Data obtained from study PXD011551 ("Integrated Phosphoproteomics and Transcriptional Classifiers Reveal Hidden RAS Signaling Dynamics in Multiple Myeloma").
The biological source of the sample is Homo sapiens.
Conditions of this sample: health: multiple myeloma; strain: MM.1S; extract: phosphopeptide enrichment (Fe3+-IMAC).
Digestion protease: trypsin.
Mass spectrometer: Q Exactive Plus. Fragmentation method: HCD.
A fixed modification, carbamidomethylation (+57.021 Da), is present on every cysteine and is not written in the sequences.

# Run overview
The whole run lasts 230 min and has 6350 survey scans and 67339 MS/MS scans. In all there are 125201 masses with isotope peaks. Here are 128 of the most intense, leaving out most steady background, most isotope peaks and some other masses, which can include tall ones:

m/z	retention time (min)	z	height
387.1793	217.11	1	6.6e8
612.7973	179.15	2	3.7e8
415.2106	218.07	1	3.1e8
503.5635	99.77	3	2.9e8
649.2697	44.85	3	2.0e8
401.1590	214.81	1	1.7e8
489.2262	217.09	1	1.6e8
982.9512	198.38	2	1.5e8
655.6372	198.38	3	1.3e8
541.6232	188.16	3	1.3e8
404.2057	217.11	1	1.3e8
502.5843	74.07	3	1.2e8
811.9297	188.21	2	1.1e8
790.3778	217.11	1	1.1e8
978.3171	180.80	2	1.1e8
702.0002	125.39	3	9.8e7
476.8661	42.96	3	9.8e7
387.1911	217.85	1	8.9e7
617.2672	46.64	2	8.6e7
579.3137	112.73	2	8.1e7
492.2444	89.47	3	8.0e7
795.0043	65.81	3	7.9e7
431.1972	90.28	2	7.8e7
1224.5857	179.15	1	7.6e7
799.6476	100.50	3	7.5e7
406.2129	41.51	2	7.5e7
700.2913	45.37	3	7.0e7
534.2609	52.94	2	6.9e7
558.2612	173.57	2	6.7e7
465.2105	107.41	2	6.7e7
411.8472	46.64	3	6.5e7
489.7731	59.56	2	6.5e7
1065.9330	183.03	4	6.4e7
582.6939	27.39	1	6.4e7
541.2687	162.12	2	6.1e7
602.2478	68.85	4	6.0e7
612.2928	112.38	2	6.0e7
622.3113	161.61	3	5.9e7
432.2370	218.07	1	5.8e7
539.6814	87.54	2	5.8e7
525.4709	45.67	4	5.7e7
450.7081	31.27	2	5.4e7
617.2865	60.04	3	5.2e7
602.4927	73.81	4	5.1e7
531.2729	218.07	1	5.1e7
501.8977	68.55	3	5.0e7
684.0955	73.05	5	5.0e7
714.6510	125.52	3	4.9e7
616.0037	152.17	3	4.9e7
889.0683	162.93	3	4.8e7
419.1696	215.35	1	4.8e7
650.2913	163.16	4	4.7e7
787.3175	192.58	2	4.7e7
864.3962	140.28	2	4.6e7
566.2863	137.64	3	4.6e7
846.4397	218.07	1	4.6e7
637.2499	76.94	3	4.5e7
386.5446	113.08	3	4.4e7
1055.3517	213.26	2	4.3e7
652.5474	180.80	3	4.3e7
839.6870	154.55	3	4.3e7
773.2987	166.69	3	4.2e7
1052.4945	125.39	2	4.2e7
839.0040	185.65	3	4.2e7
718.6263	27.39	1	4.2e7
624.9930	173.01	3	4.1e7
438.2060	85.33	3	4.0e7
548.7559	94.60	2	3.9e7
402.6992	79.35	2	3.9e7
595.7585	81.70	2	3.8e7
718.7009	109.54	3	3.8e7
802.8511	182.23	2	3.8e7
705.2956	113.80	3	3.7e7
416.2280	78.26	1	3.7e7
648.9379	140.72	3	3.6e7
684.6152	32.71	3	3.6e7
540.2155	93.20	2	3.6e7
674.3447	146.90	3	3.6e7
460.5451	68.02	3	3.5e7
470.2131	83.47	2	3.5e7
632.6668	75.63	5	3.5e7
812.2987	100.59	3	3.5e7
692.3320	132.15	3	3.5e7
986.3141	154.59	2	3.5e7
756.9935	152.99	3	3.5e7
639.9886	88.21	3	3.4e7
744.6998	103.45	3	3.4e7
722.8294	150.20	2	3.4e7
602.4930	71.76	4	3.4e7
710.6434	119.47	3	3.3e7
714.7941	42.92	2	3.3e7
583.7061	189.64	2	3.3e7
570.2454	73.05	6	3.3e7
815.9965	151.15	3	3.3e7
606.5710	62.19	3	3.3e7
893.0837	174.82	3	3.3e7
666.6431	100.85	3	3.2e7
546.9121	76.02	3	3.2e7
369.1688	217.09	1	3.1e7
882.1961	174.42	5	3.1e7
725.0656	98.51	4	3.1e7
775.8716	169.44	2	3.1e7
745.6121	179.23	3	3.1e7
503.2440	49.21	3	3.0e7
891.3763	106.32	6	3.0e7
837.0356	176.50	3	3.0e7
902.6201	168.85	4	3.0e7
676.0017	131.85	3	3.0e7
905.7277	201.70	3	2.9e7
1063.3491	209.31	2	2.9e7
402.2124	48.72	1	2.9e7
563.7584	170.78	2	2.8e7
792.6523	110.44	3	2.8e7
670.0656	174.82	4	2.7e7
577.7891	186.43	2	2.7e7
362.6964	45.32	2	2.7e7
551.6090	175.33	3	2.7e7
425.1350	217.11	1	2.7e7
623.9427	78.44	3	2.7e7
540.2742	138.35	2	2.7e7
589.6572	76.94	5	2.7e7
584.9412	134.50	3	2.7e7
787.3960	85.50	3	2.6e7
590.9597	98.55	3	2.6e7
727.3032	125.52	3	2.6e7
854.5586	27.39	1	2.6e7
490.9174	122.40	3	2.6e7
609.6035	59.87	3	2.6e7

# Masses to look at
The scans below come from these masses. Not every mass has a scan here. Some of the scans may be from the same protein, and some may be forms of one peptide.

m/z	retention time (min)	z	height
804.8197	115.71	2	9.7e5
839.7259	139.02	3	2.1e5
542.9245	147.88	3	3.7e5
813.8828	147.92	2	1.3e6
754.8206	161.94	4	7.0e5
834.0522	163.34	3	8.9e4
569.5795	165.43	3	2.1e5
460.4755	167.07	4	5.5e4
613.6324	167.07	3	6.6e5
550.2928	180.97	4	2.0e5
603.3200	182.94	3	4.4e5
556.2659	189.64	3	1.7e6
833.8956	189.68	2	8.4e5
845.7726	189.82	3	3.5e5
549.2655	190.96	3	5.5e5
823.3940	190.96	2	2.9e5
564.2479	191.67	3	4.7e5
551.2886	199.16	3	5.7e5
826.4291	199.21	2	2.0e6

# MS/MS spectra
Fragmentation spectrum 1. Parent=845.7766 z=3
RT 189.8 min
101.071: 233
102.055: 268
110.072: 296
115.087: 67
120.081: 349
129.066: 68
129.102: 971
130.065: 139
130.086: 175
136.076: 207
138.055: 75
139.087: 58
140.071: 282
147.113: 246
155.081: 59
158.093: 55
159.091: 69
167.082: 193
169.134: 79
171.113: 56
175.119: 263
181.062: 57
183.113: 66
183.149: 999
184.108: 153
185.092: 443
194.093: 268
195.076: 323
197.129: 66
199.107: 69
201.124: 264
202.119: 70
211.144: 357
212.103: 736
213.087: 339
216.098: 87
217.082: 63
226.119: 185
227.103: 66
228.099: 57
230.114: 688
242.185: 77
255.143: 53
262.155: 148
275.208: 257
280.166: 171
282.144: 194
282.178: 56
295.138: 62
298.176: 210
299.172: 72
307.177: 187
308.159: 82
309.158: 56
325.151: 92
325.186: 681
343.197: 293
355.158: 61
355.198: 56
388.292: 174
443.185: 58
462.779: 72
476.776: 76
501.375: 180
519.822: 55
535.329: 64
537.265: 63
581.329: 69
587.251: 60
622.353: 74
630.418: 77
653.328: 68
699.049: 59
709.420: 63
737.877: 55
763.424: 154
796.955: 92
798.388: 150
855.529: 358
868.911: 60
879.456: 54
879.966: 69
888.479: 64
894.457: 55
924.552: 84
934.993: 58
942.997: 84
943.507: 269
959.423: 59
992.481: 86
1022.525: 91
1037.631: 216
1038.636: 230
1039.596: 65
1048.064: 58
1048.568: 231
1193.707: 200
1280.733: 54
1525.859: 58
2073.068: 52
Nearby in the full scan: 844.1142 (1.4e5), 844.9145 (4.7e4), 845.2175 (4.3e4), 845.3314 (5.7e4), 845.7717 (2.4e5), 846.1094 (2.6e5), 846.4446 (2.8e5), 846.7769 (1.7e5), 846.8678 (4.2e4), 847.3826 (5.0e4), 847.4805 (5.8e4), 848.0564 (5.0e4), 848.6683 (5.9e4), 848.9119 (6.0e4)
Candidate sequences:
  QTLPISGSQTGSSGVIS[Phospho]PQELLKK | 99%
Annotation:
129.102: y1-H2O
212.103: b2-H2O
230.114: b2
325.186: b3-H2O
855.529: y7
213.087: b2-NH3
343.197: b3
102.055: imm E
275.208: y2
147.113: y1
101.071: a1
1038.636: y9-H3PO4 isotope
1037.631: y9-H3PO4
298.176: int. PIS
501.375: y4
130.086: y1-NH3
388.292: y3
280.166: int. PIS-H2O
1022.525: y8
924.552: y8-H3PO4
942.997: y19-H3PO4^2+
630.418: y5
622.353: b6-H2O
462.779: y8-H3PO4^2+
202.119: a2
581.329: int. PQELL
709.420: int. PQELLK
355.158: int. PQE
1048.064: y21-H3PO4^2+
1525.859: y15-H3PO4
355.198: int. PISG

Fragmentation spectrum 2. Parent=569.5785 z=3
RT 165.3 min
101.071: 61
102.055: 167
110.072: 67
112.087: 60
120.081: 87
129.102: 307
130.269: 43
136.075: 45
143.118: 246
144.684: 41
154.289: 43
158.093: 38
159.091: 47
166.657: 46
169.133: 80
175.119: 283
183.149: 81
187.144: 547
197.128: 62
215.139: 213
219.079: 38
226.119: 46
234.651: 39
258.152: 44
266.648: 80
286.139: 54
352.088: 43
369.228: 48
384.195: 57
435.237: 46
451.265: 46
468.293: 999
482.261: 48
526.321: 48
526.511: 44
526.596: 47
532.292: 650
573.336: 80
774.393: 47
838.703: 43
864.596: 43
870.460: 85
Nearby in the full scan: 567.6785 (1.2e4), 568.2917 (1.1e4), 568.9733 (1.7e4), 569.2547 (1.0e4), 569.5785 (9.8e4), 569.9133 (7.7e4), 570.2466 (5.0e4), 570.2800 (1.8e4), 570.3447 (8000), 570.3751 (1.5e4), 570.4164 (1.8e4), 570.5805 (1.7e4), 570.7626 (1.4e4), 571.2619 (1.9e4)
Candidate sequences:
  TIS[Phospho]PS[Phospho]TSNNIPLM[Oxidation]R | 25%
  TIS[Phospho]PSTS[Phospho]NNIPLM[Oxidation]R | 25%
  TIS[Phospho]PST[Phospho]SNNIPLM[Oxidation]R | 15%
  TISPS[Phospho]TS[Phospho]NNIPLM[Oxidation]R | 10%
The fragments leave the site open.
Annotation (best match):
468.293: y4-CH4SO
532.292: y4
187.144: a2
175.119: y1
215.139: b2
266.648: y4^2+
197.128: b2-H2O
112.087: imm R-NH3
435.237: y3
234.651: y4-CH4SO^2+
158.093: y1-NH3

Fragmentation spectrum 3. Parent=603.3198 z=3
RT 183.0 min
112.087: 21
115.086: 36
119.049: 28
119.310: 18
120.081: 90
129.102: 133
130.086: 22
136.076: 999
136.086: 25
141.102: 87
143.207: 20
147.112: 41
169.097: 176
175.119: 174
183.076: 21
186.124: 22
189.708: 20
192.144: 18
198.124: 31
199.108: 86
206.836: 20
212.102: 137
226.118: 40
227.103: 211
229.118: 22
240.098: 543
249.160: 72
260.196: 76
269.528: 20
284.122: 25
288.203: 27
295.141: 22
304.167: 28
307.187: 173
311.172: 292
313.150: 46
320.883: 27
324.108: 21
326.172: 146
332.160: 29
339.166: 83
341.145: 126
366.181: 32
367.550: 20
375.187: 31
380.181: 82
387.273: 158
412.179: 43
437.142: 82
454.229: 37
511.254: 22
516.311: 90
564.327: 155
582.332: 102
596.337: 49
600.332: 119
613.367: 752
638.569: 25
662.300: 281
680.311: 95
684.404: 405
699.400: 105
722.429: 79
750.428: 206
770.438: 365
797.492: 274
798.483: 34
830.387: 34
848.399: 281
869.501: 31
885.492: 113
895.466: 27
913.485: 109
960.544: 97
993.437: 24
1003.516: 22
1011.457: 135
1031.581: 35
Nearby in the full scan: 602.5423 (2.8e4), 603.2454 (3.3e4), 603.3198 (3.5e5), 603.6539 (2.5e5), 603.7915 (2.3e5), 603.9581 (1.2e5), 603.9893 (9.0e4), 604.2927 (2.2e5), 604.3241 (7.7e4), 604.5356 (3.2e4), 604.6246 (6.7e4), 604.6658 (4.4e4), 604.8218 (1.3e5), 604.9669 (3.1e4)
Candidate sequences:
  RS[Phospho]VVGTPAYLAPEVLR | 80%
  RSVVGT[Phospho]PAYLAPEVLR | 15%
The fragments leave the site open.
Annotation (best match):
136.076: imm Y
613.367: y5
684.404: y6
848.399: b8
662.300: b6-H2O
797.492: y7
227.103: int. PE
750.428: b8-H3PO4
169.097: int. PA
175.119: y1
307.187: y5^2+
387.273: y3
326.172: int. PEV
1011.457: b9
913.485: b9-H3PO4
582.332: b6-H3PO4
960.544: y8
680.311: b6
516.311: y4
141.102: int. PA-CO
199.108: int. TP
380.181: b7-H2O^2+
596.337: y5-NH3
1031.581: y9
830.387: b8-H2O
332.160: int. PAY
288.203: y2
993.437: b9-H2O
229.118: int. EV
324.108: b2
112.087: imm R-NH3

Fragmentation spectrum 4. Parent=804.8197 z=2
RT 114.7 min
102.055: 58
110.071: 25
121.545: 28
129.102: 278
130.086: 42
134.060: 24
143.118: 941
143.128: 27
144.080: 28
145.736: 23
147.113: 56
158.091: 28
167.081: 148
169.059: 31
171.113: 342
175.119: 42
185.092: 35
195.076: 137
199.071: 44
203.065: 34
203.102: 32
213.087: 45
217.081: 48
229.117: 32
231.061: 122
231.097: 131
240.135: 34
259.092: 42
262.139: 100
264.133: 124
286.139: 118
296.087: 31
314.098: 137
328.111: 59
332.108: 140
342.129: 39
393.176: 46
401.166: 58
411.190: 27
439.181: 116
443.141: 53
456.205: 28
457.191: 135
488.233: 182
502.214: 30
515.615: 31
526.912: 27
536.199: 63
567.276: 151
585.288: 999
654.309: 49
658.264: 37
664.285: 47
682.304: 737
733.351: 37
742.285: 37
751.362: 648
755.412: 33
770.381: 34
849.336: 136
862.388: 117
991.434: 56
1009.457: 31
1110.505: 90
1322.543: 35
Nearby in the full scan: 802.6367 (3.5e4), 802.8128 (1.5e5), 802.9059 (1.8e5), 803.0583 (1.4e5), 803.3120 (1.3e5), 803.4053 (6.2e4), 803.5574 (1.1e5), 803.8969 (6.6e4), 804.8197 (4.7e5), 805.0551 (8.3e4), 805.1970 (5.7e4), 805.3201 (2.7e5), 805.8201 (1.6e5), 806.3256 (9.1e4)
Candidate sequences:
  GLDDTEEPS[Phospho]PPEDK | 99%
Annotation:
585.288: y5
143.118: a2
751.362: y7-H3PO4
171.113: b2
129.102: y1-H2O
488.233: y4
567.276: y5-H2O
332.108: int. DDT
314.098: int. DDT-H2O
849.336: y7
457.191: int. TEEP
231.097: int. TE
231.061: int. DD
286.139: b3
439.181: int. PPED
262.139: y2
401.166: b4
102.055: imm E
147.113: y1
654.309: y6-H3PO4
217.081: int. DT
213.087: int. TE-H2O
199.071: int. DT-H2O
259.092: int. EE
130.086: y1-NH3
342.129: int. PED
742.285: b7-H2O
203.065: int. DD-CO
203.102: int. TE-CO
229.117: int. LD
502.214: b5

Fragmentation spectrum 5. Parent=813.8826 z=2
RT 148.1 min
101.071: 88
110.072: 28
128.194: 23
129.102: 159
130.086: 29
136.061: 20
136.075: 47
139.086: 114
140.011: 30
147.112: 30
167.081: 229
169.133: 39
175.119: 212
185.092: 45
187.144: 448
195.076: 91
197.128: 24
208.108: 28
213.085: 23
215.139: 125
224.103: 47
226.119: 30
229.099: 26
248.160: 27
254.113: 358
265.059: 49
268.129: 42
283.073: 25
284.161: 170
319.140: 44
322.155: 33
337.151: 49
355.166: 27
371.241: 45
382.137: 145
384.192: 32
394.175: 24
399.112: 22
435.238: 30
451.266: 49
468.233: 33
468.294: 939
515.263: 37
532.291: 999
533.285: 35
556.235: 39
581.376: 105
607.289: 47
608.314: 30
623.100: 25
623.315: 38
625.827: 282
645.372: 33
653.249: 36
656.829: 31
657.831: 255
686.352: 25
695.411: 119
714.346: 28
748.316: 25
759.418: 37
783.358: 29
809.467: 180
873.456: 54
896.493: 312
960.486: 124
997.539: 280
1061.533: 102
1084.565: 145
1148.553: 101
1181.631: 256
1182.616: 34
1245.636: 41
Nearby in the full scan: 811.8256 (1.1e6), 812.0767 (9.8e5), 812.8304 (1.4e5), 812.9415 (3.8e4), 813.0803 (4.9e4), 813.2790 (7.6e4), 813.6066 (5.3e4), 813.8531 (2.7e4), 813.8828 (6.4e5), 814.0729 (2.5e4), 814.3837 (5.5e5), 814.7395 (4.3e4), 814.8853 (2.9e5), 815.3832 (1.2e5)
Candidate sequences:
  TIS[Phospho]PSTSNNIPLM[Oxidation]R | 99%
Annotation:
532.291: y4
468.294: y4-CH4SO
187.144: a2
896.493: y8-CH4SO
997.539: y9-CH4SO
1181.631: y11-CH4SO
657.831: y12-H3PO4^2+
175.119: y1
809.467: y7-CH4SO
284.161: b3-H3PO4
382.137: b3
215.139: b2
960.486: y8
581.376: y5-CH4SO
1061.533: y9
1148.553: y10
873.456: y7
371.241: y3-CH4SO
1245.636: y11
623.315: y11^2+
515.263: y4-NH3
759.418: y6
322.155: y2
645.372: y5
435.238: y3
197.128: b2-H2O

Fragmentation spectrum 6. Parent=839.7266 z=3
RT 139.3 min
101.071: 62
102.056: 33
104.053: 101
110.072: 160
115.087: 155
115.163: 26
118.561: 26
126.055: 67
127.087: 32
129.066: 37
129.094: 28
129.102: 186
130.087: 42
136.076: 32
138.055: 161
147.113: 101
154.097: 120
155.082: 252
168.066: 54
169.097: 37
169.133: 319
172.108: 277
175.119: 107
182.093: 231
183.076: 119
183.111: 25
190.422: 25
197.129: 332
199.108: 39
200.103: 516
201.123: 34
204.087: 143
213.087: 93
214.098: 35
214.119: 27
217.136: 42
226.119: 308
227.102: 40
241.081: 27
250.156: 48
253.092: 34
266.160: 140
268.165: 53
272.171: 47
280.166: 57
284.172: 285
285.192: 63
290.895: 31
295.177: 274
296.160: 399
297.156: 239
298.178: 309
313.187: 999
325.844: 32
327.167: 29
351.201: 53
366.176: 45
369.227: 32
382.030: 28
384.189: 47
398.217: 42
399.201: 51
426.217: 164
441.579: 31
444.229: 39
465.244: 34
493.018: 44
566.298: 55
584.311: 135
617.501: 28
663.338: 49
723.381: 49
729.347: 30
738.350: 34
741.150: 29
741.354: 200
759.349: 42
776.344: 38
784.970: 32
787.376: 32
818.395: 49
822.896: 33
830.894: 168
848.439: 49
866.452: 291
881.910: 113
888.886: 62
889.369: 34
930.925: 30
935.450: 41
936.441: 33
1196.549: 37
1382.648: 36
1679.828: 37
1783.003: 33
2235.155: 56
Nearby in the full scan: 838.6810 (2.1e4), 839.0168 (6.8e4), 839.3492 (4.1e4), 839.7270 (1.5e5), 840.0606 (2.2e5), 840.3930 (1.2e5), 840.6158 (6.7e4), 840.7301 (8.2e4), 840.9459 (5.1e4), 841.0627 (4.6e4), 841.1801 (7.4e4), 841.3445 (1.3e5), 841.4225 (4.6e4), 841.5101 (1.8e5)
Candidate sequences:
  QALMPVTPQASVCTS[Phospho]PGQGKDHK | 80%
  QALMPVTPQASVCT[Phospho]SPGQGKDHK | 10%
  QALMPVTPQAS[Phospho]VCTSPGQGKDHK | 5%
The fragments leave the site open.
Annotation (best match):
313.187: b3
200.103: b2
296.160: b3-NH3
197.129: int. PV
169.133: int. PV-CO
298.178: int. PVT
226.119: int. PQ
866.452: y8
284.172: y2
172.108: a2
295.177: b3-H2O
155.082: int. PG
297.156: int. PQA
182.093: b2-H2O
129.102: y1-H2O
426.217: b4-H2O
110.072: imm H
266.160: y2-H2O
584.311: y5
183.076: b2-NH3
104.053: imm M
147.113: y1
285.192: a3
888.886: y16^2+
101.071: a1
280.166: int. PVT-H2O
566.298: y5-H2O
399.201: y3
723.381: b7-H2O
848.439: y8-H2O
384.189: int. PQAS
130.087: y1-NH3
199.108: int. TP
444.229: b4
776.344: y14^2+
1196.549: y11-H3PO4
1382.648: y13-H3PO4
253.092: int. DH
201.123: int. VT
127.087: int. PG-CO
327.167: int. TPQ
183.111: int. VT-H2O

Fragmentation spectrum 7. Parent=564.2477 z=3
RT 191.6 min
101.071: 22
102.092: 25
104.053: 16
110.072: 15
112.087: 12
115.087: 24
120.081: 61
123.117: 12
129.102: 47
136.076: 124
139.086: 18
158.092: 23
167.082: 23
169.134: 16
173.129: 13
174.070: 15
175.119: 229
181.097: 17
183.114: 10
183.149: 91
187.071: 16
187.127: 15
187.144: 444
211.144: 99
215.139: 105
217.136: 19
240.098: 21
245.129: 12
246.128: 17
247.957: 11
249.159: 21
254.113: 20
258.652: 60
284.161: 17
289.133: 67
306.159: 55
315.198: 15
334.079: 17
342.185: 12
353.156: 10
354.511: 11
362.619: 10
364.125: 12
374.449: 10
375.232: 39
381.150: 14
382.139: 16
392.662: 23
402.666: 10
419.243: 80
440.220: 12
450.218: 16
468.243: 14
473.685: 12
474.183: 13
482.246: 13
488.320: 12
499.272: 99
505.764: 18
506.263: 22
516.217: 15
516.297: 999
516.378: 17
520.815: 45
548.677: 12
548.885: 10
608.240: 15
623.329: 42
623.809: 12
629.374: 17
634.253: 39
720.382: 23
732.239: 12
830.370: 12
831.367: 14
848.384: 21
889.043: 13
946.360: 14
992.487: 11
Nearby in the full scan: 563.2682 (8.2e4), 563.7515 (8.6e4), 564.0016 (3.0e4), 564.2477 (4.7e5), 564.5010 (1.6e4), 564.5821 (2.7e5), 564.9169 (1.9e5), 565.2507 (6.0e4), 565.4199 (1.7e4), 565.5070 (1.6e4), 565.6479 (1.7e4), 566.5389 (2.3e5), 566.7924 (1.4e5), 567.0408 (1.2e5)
Relative to scan 5, this peptide measures about 63.97 Da heavier. The peaks in common include that scan's b2, b3 and y1.
Candidate sequences:
  TIS[Phospho]PSTS[Phospho]NNIPLMR | 55%
  TIS[Phospho]PST[Phospho]SNNIPLMR | 35%
  TIS[Phospho]PS[Phospho]TSNNIPLMR | 5%
The fragments leave the site open.
Annotation (best match):
516.297: y4
187.144: a2
175.119: y1
215.139: b2
211.144: int. IP
499.272: y4-NH3
183.149: int. IP-CO
419.243: y3
289.133: y2-NH3
258.652: y4^2+
306.159: y2
158.092: y1-NH3
217.136: int. LM-CO
284.161: b3-H3PO4
629.374: y5
104.053: imm M
382.139: b3
468.243: b5-H3PO4
342.185: int. PLM
364.125: b3-H2O
245.129: int. LM
112.087: imm R-NH3

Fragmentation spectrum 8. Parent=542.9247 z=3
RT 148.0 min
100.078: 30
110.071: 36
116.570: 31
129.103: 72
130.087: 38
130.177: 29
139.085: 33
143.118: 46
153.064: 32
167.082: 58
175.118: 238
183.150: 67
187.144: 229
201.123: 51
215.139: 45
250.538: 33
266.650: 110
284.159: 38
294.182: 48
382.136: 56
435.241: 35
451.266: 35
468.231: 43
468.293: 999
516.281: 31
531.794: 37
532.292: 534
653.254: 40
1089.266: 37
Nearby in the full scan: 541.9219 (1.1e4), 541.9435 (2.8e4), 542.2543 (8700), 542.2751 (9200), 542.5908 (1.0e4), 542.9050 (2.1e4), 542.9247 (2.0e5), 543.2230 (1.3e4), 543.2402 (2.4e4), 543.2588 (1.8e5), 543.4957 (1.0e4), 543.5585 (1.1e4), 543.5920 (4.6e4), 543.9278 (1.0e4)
Same neutral mass as scan 5, in a different charge state and at about the same time. The peaks in common include that scan's b2, b3, y1, y3 and y4.
Candidate sequences:
  TIS[Phospho]PSTSNNIPLM[Oxidation]R | 85%
Annotation:
468.293: y4-CH4SO
532.292: y4
175.118: y1
187.144: a2
266.650: y4^2+
382.136: b3
215.139: b2
284.159: b3-H3PO4
435.241: y3

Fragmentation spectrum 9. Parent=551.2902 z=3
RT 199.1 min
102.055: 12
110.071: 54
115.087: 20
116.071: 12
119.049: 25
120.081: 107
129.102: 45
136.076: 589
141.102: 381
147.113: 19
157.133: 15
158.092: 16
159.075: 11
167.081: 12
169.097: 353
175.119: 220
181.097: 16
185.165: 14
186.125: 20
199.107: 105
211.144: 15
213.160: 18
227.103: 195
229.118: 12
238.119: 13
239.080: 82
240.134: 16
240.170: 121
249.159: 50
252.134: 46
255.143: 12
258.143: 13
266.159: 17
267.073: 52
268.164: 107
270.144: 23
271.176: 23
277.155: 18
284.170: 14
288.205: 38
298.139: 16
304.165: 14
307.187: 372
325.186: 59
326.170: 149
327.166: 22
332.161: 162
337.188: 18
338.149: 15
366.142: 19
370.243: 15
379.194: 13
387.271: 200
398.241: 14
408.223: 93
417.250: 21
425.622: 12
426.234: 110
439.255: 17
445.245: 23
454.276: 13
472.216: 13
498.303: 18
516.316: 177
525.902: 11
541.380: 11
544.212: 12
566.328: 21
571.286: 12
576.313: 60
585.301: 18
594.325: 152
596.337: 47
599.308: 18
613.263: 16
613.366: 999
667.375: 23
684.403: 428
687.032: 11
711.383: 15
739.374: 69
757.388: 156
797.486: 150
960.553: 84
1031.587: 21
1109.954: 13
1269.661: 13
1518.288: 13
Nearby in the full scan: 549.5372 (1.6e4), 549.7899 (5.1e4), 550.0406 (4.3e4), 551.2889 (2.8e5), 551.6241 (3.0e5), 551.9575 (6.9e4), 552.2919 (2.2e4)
Candidate sequences:
  S[Phospho]VVGTPAYLAPEVLR | 90%
Annotation:
613.366: y5
136.076: imm Y
684.403: y6
307.187: y5^2+
169.097: b2-H3PO4
175.119: y1
387.271: y3
227.103: int. PE
516.316: y4
332.161: int. PAY
757.388: b8-H3PO4
594.325: b7-H3PO4
797.486: y7
326.170: int. PEV
426.234: b5-H3PO4
268.164: b3-H3PO4
199.107: int. TP
960.553: y8
239.080: a2
325.186: b4-H3PO4
267.073: b2
249.159: int. YL-CO
596.337: y5-NH3
252.134: int. TPA-H2O
288.205: y2
445.245: int. PAYL
270.144: int. TPA
667.375: y6-NH3
271.176: y2-NH3
327.166: int. GTPA
1031.587: y9
366.142: b3
277.155: int. YL
213.160: int. VL
498.303: y4-H2O
439.255: int. PEVL
240.134: int. VGT-H2O
158.092: y1-NH3
181.097: int. TP-H2O
298.139: int. APE
338.149: a3
370.243: y3-NH3
185.165: int. VL-CO
258.143: int. VGT
229.118: int. EV
102.055: imm E
159.075: int. GT

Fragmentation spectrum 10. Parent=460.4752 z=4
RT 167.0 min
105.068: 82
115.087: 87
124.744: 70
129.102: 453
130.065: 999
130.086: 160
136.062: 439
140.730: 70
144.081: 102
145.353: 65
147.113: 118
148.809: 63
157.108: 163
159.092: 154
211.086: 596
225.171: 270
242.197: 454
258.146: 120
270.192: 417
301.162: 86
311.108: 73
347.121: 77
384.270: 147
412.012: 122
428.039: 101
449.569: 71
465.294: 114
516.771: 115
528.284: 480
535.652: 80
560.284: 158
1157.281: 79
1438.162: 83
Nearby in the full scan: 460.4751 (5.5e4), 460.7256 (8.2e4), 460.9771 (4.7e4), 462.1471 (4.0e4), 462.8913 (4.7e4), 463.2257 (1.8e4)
Candidate sequences:
  RIPS[Phospho]WSGRPIWM[Oxidation]EK | 85%
Annotation:
528.284: y9-CH4SO^2+
242.197: a2
129.102: y1-H2O
270.192: b2
130.086: y1-NH3
560.284: y9^2+
159.092: imm W
258.146: y2-H2O
147.113: y1
516.771: y8^2+
301.162: int. SGR

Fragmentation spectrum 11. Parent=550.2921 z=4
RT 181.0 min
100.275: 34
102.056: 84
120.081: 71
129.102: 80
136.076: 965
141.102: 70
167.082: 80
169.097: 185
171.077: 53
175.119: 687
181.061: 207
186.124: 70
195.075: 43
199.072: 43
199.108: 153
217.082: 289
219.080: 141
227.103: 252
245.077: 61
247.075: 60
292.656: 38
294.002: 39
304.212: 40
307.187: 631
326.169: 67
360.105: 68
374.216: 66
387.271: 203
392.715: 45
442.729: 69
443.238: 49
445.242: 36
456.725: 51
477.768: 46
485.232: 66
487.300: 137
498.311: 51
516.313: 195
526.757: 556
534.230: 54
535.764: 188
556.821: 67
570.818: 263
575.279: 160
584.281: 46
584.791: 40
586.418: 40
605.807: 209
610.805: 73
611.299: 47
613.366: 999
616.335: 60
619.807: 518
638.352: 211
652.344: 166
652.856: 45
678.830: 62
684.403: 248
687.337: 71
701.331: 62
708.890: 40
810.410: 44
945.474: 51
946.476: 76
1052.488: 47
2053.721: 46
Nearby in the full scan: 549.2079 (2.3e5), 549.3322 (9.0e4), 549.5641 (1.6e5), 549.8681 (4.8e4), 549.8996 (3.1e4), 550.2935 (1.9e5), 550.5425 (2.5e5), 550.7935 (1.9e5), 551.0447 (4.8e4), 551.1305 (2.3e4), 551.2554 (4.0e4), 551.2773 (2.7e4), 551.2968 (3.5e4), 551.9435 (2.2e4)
Against scan 9, the neutral mass is about 546.29 Da heavier. The peaks in common include that scan's y1, y3, y4, y5, y5^2+ and y6.
Candidate sequences:
  SFRRS[Phospho]VVGTPAYLAPEVLR | 60%
  S[Phospho]FRRSVVGTPAYLAPEVLR | 40%
The fragments leave the site open.
Annotation (best match):
613.366: y5
136.076: imm Y
175.119: y1
307.187: y5^2+
526.757: b9-H2O^2+
619.807: b11^2+
570.818: b11-H3PO4^2+
227.103: int. PE
684.403: y6
387.271: y3
516.313: y4
535.764: b9^2+
169.097: int. PA
652.344: b12-H3PO4^2+
575.279: b10-H2O^2+
199.108: int. TP
102.056: imm E
610.805: b11-H2O^2+
120.081: imm F
141.102: int. PA-CO
326.169: int. PEV
485.232: b8^2+
701.331: b12^2+
616.335: b5-H3PO4
498.311: y4-H2O
456.725: b7^2+
611.299: b11-NH3^2+
1052.488: b9-H2O
584.281: b10^2+
708.890: b13-H3PO4^2+
445.242: int. PAYL

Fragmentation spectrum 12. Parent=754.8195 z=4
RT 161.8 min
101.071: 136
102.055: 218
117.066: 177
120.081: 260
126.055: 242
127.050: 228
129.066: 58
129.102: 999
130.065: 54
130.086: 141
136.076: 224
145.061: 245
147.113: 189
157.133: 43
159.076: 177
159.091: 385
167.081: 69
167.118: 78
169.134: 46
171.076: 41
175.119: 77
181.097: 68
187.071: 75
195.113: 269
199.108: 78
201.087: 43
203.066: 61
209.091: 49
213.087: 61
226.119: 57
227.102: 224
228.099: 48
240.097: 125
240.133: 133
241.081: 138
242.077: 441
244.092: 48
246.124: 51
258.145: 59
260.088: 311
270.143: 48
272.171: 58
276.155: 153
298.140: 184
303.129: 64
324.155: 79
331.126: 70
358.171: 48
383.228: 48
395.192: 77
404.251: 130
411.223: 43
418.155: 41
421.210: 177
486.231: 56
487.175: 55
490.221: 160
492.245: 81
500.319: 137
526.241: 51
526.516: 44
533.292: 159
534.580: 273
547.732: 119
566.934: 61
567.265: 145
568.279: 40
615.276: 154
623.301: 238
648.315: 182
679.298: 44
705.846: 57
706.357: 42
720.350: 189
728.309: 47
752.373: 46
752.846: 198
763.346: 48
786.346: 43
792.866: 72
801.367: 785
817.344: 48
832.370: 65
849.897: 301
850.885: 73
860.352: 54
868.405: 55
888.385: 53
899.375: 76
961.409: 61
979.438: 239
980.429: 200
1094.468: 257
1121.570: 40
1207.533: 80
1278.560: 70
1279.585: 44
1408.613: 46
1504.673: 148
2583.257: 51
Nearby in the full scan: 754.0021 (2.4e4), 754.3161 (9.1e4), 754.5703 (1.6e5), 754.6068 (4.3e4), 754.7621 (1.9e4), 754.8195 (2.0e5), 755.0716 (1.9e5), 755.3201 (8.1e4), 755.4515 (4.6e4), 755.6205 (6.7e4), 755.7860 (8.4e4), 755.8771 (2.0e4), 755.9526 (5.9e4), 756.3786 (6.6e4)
Candidate sequences: unassigned

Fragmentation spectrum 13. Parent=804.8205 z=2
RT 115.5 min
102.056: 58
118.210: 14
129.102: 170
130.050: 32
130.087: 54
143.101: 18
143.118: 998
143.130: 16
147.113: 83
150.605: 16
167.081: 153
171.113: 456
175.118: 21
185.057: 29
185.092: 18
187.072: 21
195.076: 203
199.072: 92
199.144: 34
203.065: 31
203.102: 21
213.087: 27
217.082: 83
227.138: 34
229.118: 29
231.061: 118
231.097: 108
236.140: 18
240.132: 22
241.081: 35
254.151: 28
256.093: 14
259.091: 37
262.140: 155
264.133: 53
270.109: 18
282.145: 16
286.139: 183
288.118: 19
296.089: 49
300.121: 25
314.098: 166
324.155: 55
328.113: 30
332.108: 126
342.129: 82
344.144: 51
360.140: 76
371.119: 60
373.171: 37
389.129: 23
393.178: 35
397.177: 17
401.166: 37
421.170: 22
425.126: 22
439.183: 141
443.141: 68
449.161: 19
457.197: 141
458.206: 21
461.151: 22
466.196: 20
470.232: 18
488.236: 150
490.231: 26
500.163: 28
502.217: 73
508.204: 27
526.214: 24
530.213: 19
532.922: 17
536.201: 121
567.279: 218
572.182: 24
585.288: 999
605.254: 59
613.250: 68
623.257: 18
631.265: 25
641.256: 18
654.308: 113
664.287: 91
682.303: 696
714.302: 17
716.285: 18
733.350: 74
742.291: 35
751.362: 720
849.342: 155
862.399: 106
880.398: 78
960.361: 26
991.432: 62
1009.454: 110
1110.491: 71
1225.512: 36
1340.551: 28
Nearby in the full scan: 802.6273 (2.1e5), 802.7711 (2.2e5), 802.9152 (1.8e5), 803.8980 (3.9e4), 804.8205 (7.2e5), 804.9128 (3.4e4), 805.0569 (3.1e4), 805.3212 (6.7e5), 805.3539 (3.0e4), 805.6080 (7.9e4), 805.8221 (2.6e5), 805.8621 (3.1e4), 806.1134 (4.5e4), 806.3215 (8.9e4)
The same precursor as scan 4. Shared peaks include that scan's b3, b4, b5, y1, y2, y4, y5 and y7.
Candidate sequences:
  GLDDTEEPS[Phospho]PPEDK | 99%
Annotation:
585.288: y5
143.118: a2
751.362: y7-H3PO4
171.113: b2
567.279: y5-H2O
286.139: b3
129.102: y1-H2O
314.098: int. DDT-H2O
262.140: y2
849.342: y7
488.236: y4
439.183: int. PPED
332.108: int. DDT
231.061: int. DD
654.308: y6-H3PO4
1009.454: y9-H3PO4
231.097: int. TE
199.072: int. DT-H2O
217.082: int. DT
147.113: y1
342.129: int. PED
880.398: y8-H3PO4
360.140: int. TEE
502.217: b5
1110.491: y10-H3PO4
613.250: b6-H2O
102.056: imm E
324.155: int. PPE
130.087: y1-NH3
344.144: int. LDD
401.166: b4
259.091: int. EE
373.171: y3-H2O
1225.512: y11-H3PO4
742.291: b7-H2O
241.081: int. EE-H2O
203.065: int. DD-CO
229.118: int. LD
1340.551: y12-H3PO4
213.087: int. TE-H2O
960.361: y8-H2O
631.265: b6
461.151: int. DDTE
203.102: int. TE-CO

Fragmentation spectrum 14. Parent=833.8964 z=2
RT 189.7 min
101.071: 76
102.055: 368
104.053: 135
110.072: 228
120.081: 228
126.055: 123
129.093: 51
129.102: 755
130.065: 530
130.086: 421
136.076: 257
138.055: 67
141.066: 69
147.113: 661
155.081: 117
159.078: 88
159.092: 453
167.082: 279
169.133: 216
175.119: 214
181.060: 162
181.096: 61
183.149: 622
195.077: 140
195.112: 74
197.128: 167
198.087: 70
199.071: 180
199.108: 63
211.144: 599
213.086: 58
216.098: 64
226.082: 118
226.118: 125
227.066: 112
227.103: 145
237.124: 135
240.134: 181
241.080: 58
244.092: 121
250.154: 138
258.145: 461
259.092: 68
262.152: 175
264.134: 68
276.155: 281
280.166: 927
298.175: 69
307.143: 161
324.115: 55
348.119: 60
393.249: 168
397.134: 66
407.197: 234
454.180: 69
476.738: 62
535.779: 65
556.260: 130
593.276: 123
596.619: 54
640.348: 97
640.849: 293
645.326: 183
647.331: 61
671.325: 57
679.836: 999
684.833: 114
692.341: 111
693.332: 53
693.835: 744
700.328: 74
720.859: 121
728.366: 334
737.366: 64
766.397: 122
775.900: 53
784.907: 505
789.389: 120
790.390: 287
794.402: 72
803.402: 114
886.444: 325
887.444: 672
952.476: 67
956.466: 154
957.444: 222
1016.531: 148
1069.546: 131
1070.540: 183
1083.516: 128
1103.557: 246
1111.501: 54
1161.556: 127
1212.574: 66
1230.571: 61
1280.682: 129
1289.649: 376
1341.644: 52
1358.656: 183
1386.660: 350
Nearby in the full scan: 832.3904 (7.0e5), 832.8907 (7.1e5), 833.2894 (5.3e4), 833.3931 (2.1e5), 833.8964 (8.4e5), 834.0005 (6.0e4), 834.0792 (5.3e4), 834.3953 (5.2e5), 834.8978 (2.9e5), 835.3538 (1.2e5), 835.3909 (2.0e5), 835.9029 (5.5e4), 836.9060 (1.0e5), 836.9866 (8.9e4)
Candidate sequences:
  IPS[Phospho]WSGRPIWMEK | 99%
Annotation:
679.836: y11-H3PO4^2+
280.166: b3-H3PO4
129.102: y1-H2O
147.113: y1
183.149: a2
211.144: b2
784.907: prec-H3PO4^2+
258.145: y2-H2O
159.092: imm W
130.086: y1-NH3
1289.649: y10
102.055: imm E
728.366: y12-H3PO4^2+
276.155: y2
1103.557: y9
407.197: y3
1358.656: y11-H3PO4
645.326: y10^2+
1016.531: y8
104.053: imm M
593.276: y4
766.397: b7-H3PO4
803.402: y6
647.331: b11-H3PO4^2+

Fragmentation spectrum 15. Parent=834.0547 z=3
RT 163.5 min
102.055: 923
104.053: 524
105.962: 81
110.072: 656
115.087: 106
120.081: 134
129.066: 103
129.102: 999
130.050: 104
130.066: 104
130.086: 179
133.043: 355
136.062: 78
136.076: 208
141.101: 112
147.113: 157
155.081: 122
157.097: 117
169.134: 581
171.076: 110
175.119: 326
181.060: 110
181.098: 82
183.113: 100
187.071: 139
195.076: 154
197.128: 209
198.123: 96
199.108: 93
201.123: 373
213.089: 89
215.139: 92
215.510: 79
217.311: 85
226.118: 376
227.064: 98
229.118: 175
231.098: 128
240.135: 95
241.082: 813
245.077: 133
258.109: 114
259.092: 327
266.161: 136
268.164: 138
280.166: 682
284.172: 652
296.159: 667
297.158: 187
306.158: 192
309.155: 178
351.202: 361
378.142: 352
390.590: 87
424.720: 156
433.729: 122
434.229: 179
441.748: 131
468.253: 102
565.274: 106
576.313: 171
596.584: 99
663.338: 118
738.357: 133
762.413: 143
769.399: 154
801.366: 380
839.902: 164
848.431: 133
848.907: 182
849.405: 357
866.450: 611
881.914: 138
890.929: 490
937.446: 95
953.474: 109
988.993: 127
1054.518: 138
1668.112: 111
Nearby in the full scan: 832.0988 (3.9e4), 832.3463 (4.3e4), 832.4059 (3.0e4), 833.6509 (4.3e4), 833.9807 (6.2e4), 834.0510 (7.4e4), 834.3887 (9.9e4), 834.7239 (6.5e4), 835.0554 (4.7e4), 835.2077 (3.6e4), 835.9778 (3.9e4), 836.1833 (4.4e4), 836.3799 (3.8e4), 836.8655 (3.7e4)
Candidate sequences:
  [Gln->pyro-Glu]-QALMPVT[Phospho]PQASVCTSPGQGKDHK | 45%
  [Gln->pyro-Glu]-QALMPVTPQAS[Phospho]VCTSPGQGKDHK | 35%
  [Gln->pyro-Glu]-QALMPVTPQASVCTS[Phospho]PGQGKDHK | 5%
  [Gln->pyro-Glu]-QALMPVTPQASVCT[Phospho]SPGQGKDHK | 5%
The fragments leave the site open.
Annotation (best match):
129.102: y1-H2O
296.159: b3
110.072: imm H
284.172: y2
866.450: y8
104.053: imm M
849.405: y16^2+ isotope
133.043: imm C(cam)
378.142: int. PVT[Phospho]
297.158: int. PQA
848.907: y16^2+
130.086: y1-NH3
839.902: y16-H2O^2+
147.113: y1
424.720: y8-H2O^2+
769.399: y7
268.164: a3
1054.518: y10
266.161: y2-H2O
848.431: y8-H2O
155.081: a2
433.729: y8^2+
953.474: y9
468.253: int. PGQGK

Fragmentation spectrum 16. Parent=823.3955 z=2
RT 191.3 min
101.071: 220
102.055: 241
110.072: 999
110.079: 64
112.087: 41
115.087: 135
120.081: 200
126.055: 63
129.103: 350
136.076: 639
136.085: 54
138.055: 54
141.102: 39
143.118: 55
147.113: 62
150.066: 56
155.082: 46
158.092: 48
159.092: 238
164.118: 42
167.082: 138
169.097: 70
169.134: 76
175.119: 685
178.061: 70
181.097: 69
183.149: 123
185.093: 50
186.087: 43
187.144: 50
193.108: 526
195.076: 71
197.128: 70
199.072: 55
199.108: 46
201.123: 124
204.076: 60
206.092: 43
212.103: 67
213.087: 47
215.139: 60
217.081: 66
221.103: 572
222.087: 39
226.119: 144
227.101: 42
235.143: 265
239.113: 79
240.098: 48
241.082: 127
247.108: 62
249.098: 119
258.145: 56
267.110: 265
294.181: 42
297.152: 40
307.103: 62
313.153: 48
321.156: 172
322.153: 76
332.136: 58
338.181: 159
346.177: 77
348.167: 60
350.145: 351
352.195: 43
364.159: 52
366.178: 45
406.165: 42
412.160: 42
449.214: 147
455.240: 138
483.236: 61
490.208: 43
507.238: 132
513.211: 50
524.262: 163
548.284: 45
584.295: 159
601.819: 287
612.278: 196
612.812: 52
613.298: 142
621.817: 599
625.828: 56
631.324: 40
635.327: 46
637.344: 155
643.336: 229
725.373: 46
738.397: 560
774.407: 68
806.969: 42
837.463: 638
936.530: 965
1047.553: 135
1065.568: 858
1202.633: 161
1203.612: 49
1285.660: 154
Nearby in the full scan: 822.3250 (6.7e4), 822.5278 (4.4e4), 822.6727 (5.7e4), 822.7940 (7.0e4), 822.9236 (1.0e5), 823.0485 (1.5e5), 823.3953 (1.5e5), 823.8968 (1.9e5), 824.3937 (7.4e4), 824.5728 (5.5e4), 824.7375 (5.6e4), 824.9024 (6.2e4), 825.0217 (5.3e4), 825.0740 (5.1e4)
Candidate sequences:
  VYT[Phospho]HEVVTLWYR | 99%
Annotation:
110.072: imm H
936.530: y7
1065.568: y8
175.119: y1
136.076: imm Y
837.463: y6
738.397: y5
601.819: y9^2+
267.110: int. HE
235.143: a2
102.055: imm E
159.092: imm W
643.336: y10-H3PO4^2+
612.278: b5-H3PO4
321.156: y2-NH3
524.262: y3
1202.633: y9
338.181: y2
637.344: y4
1285.660: y10-H3PO4
1047.553: y8-H2O
507.238: y3-NH3
201.123: int. VT
249.098: int. HE-H2O
239.113: int. HE-CO
346.177: b3-H3PO4
197.128: int. TL-H2O
774.407: prec-H3PO4^2+
483.236: b4-H3PO4
348.167: int. HEV-H2O
215.139: int. TL
187.144: int. TL-CO
158.092: y1-NH3
366.178: int. HEV
112.087: imm R-NH3

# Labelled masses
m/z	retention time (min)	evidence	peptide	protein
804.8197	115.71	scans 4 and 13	GLDDTEEPS[Phospho]PPEDK	PRKD3
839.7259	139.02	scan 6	QALMPVTPQASVCTS[Phospho]PGQGKDHK (site uncertain)	PRKD3
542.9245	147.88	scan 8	TIS[Phospho]PSTSNNIPLM[Oxidation]R	PRKD3 (or a close relative)
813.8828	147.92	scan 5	TIS[Phospho]PSTSNNIPLM[Oxidation]R	PRKD3 (or a close relative)
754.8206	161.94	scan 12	unknown	-
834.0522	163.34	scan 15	[Gln->pyro-Glu]-QALMPVT[Phospho]PQASVCTSPGQGKDHK (site uncertain)	PRKD3
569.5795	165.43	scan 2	TIS[Phospho]PS[Phospho]TSNNIPLM[Oxidation]R (only a guess)	PRKD3 (or a close relative), if the peptide is right
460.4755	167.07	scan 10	RIPS[Phospho]WSGRPIWM[Oxidation]EK	PRKD3
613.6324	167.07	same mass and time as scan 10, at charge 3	RIPS[Phospho]WSGRPIWM[Oxidation]EK	PRKD3
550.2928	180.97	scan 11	SFRRS[Phospho]VVGTPAYLAPEVLR (site uncertain)	PRKD3 (or a close relative)
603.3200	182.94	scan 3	RS[Phospho]VVGTPAYLAPEVLR (site uncertain)	PRKD3 (or a close relative)
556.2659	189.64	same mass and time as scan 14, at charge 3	IPS[Phospho]WSGRPIWMEK	PRKD3
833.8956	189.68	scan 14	IPS[Phospho]WSGRPIWMEK	PRKD3
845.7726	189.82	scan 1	QTLPISGSQTGSSGVIS[Phospho]PQELLKK	DCP1B
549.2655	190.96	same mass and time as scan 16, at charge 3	VYT[Phospho]HEVVTLWYR	CDK1
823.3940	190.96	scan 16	VYT[Phospho]HEVVTLWYR	CDK1
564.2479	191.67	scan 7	TIS[Phospho]PSTS[Phospho]NNIPLMR (site uncertain)	PRKD3 (or a close relative)
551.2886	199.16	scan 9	S[Phospho]VVGTPAYLAPEVLR	PRKD3 (or a close relative)
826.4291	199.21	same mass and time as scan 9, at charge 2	S[Phospho]VVGTPAYLAPEVLR	PRKD3 (or a close relative)

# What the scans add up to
- Scans 3, 4, 5, 6, 7, 8, 9, 10, 11, 13, 14 and 15: 8 peptides of Serine/threonine-protein kinase D3 (PRKD3, O94806). These scans cover residues 249-262, 356-369, 389-402, 529-551 and 731-749 of its 890 residues. 4 of the peptides could also come from a close relative. Scan 2 may belong here too.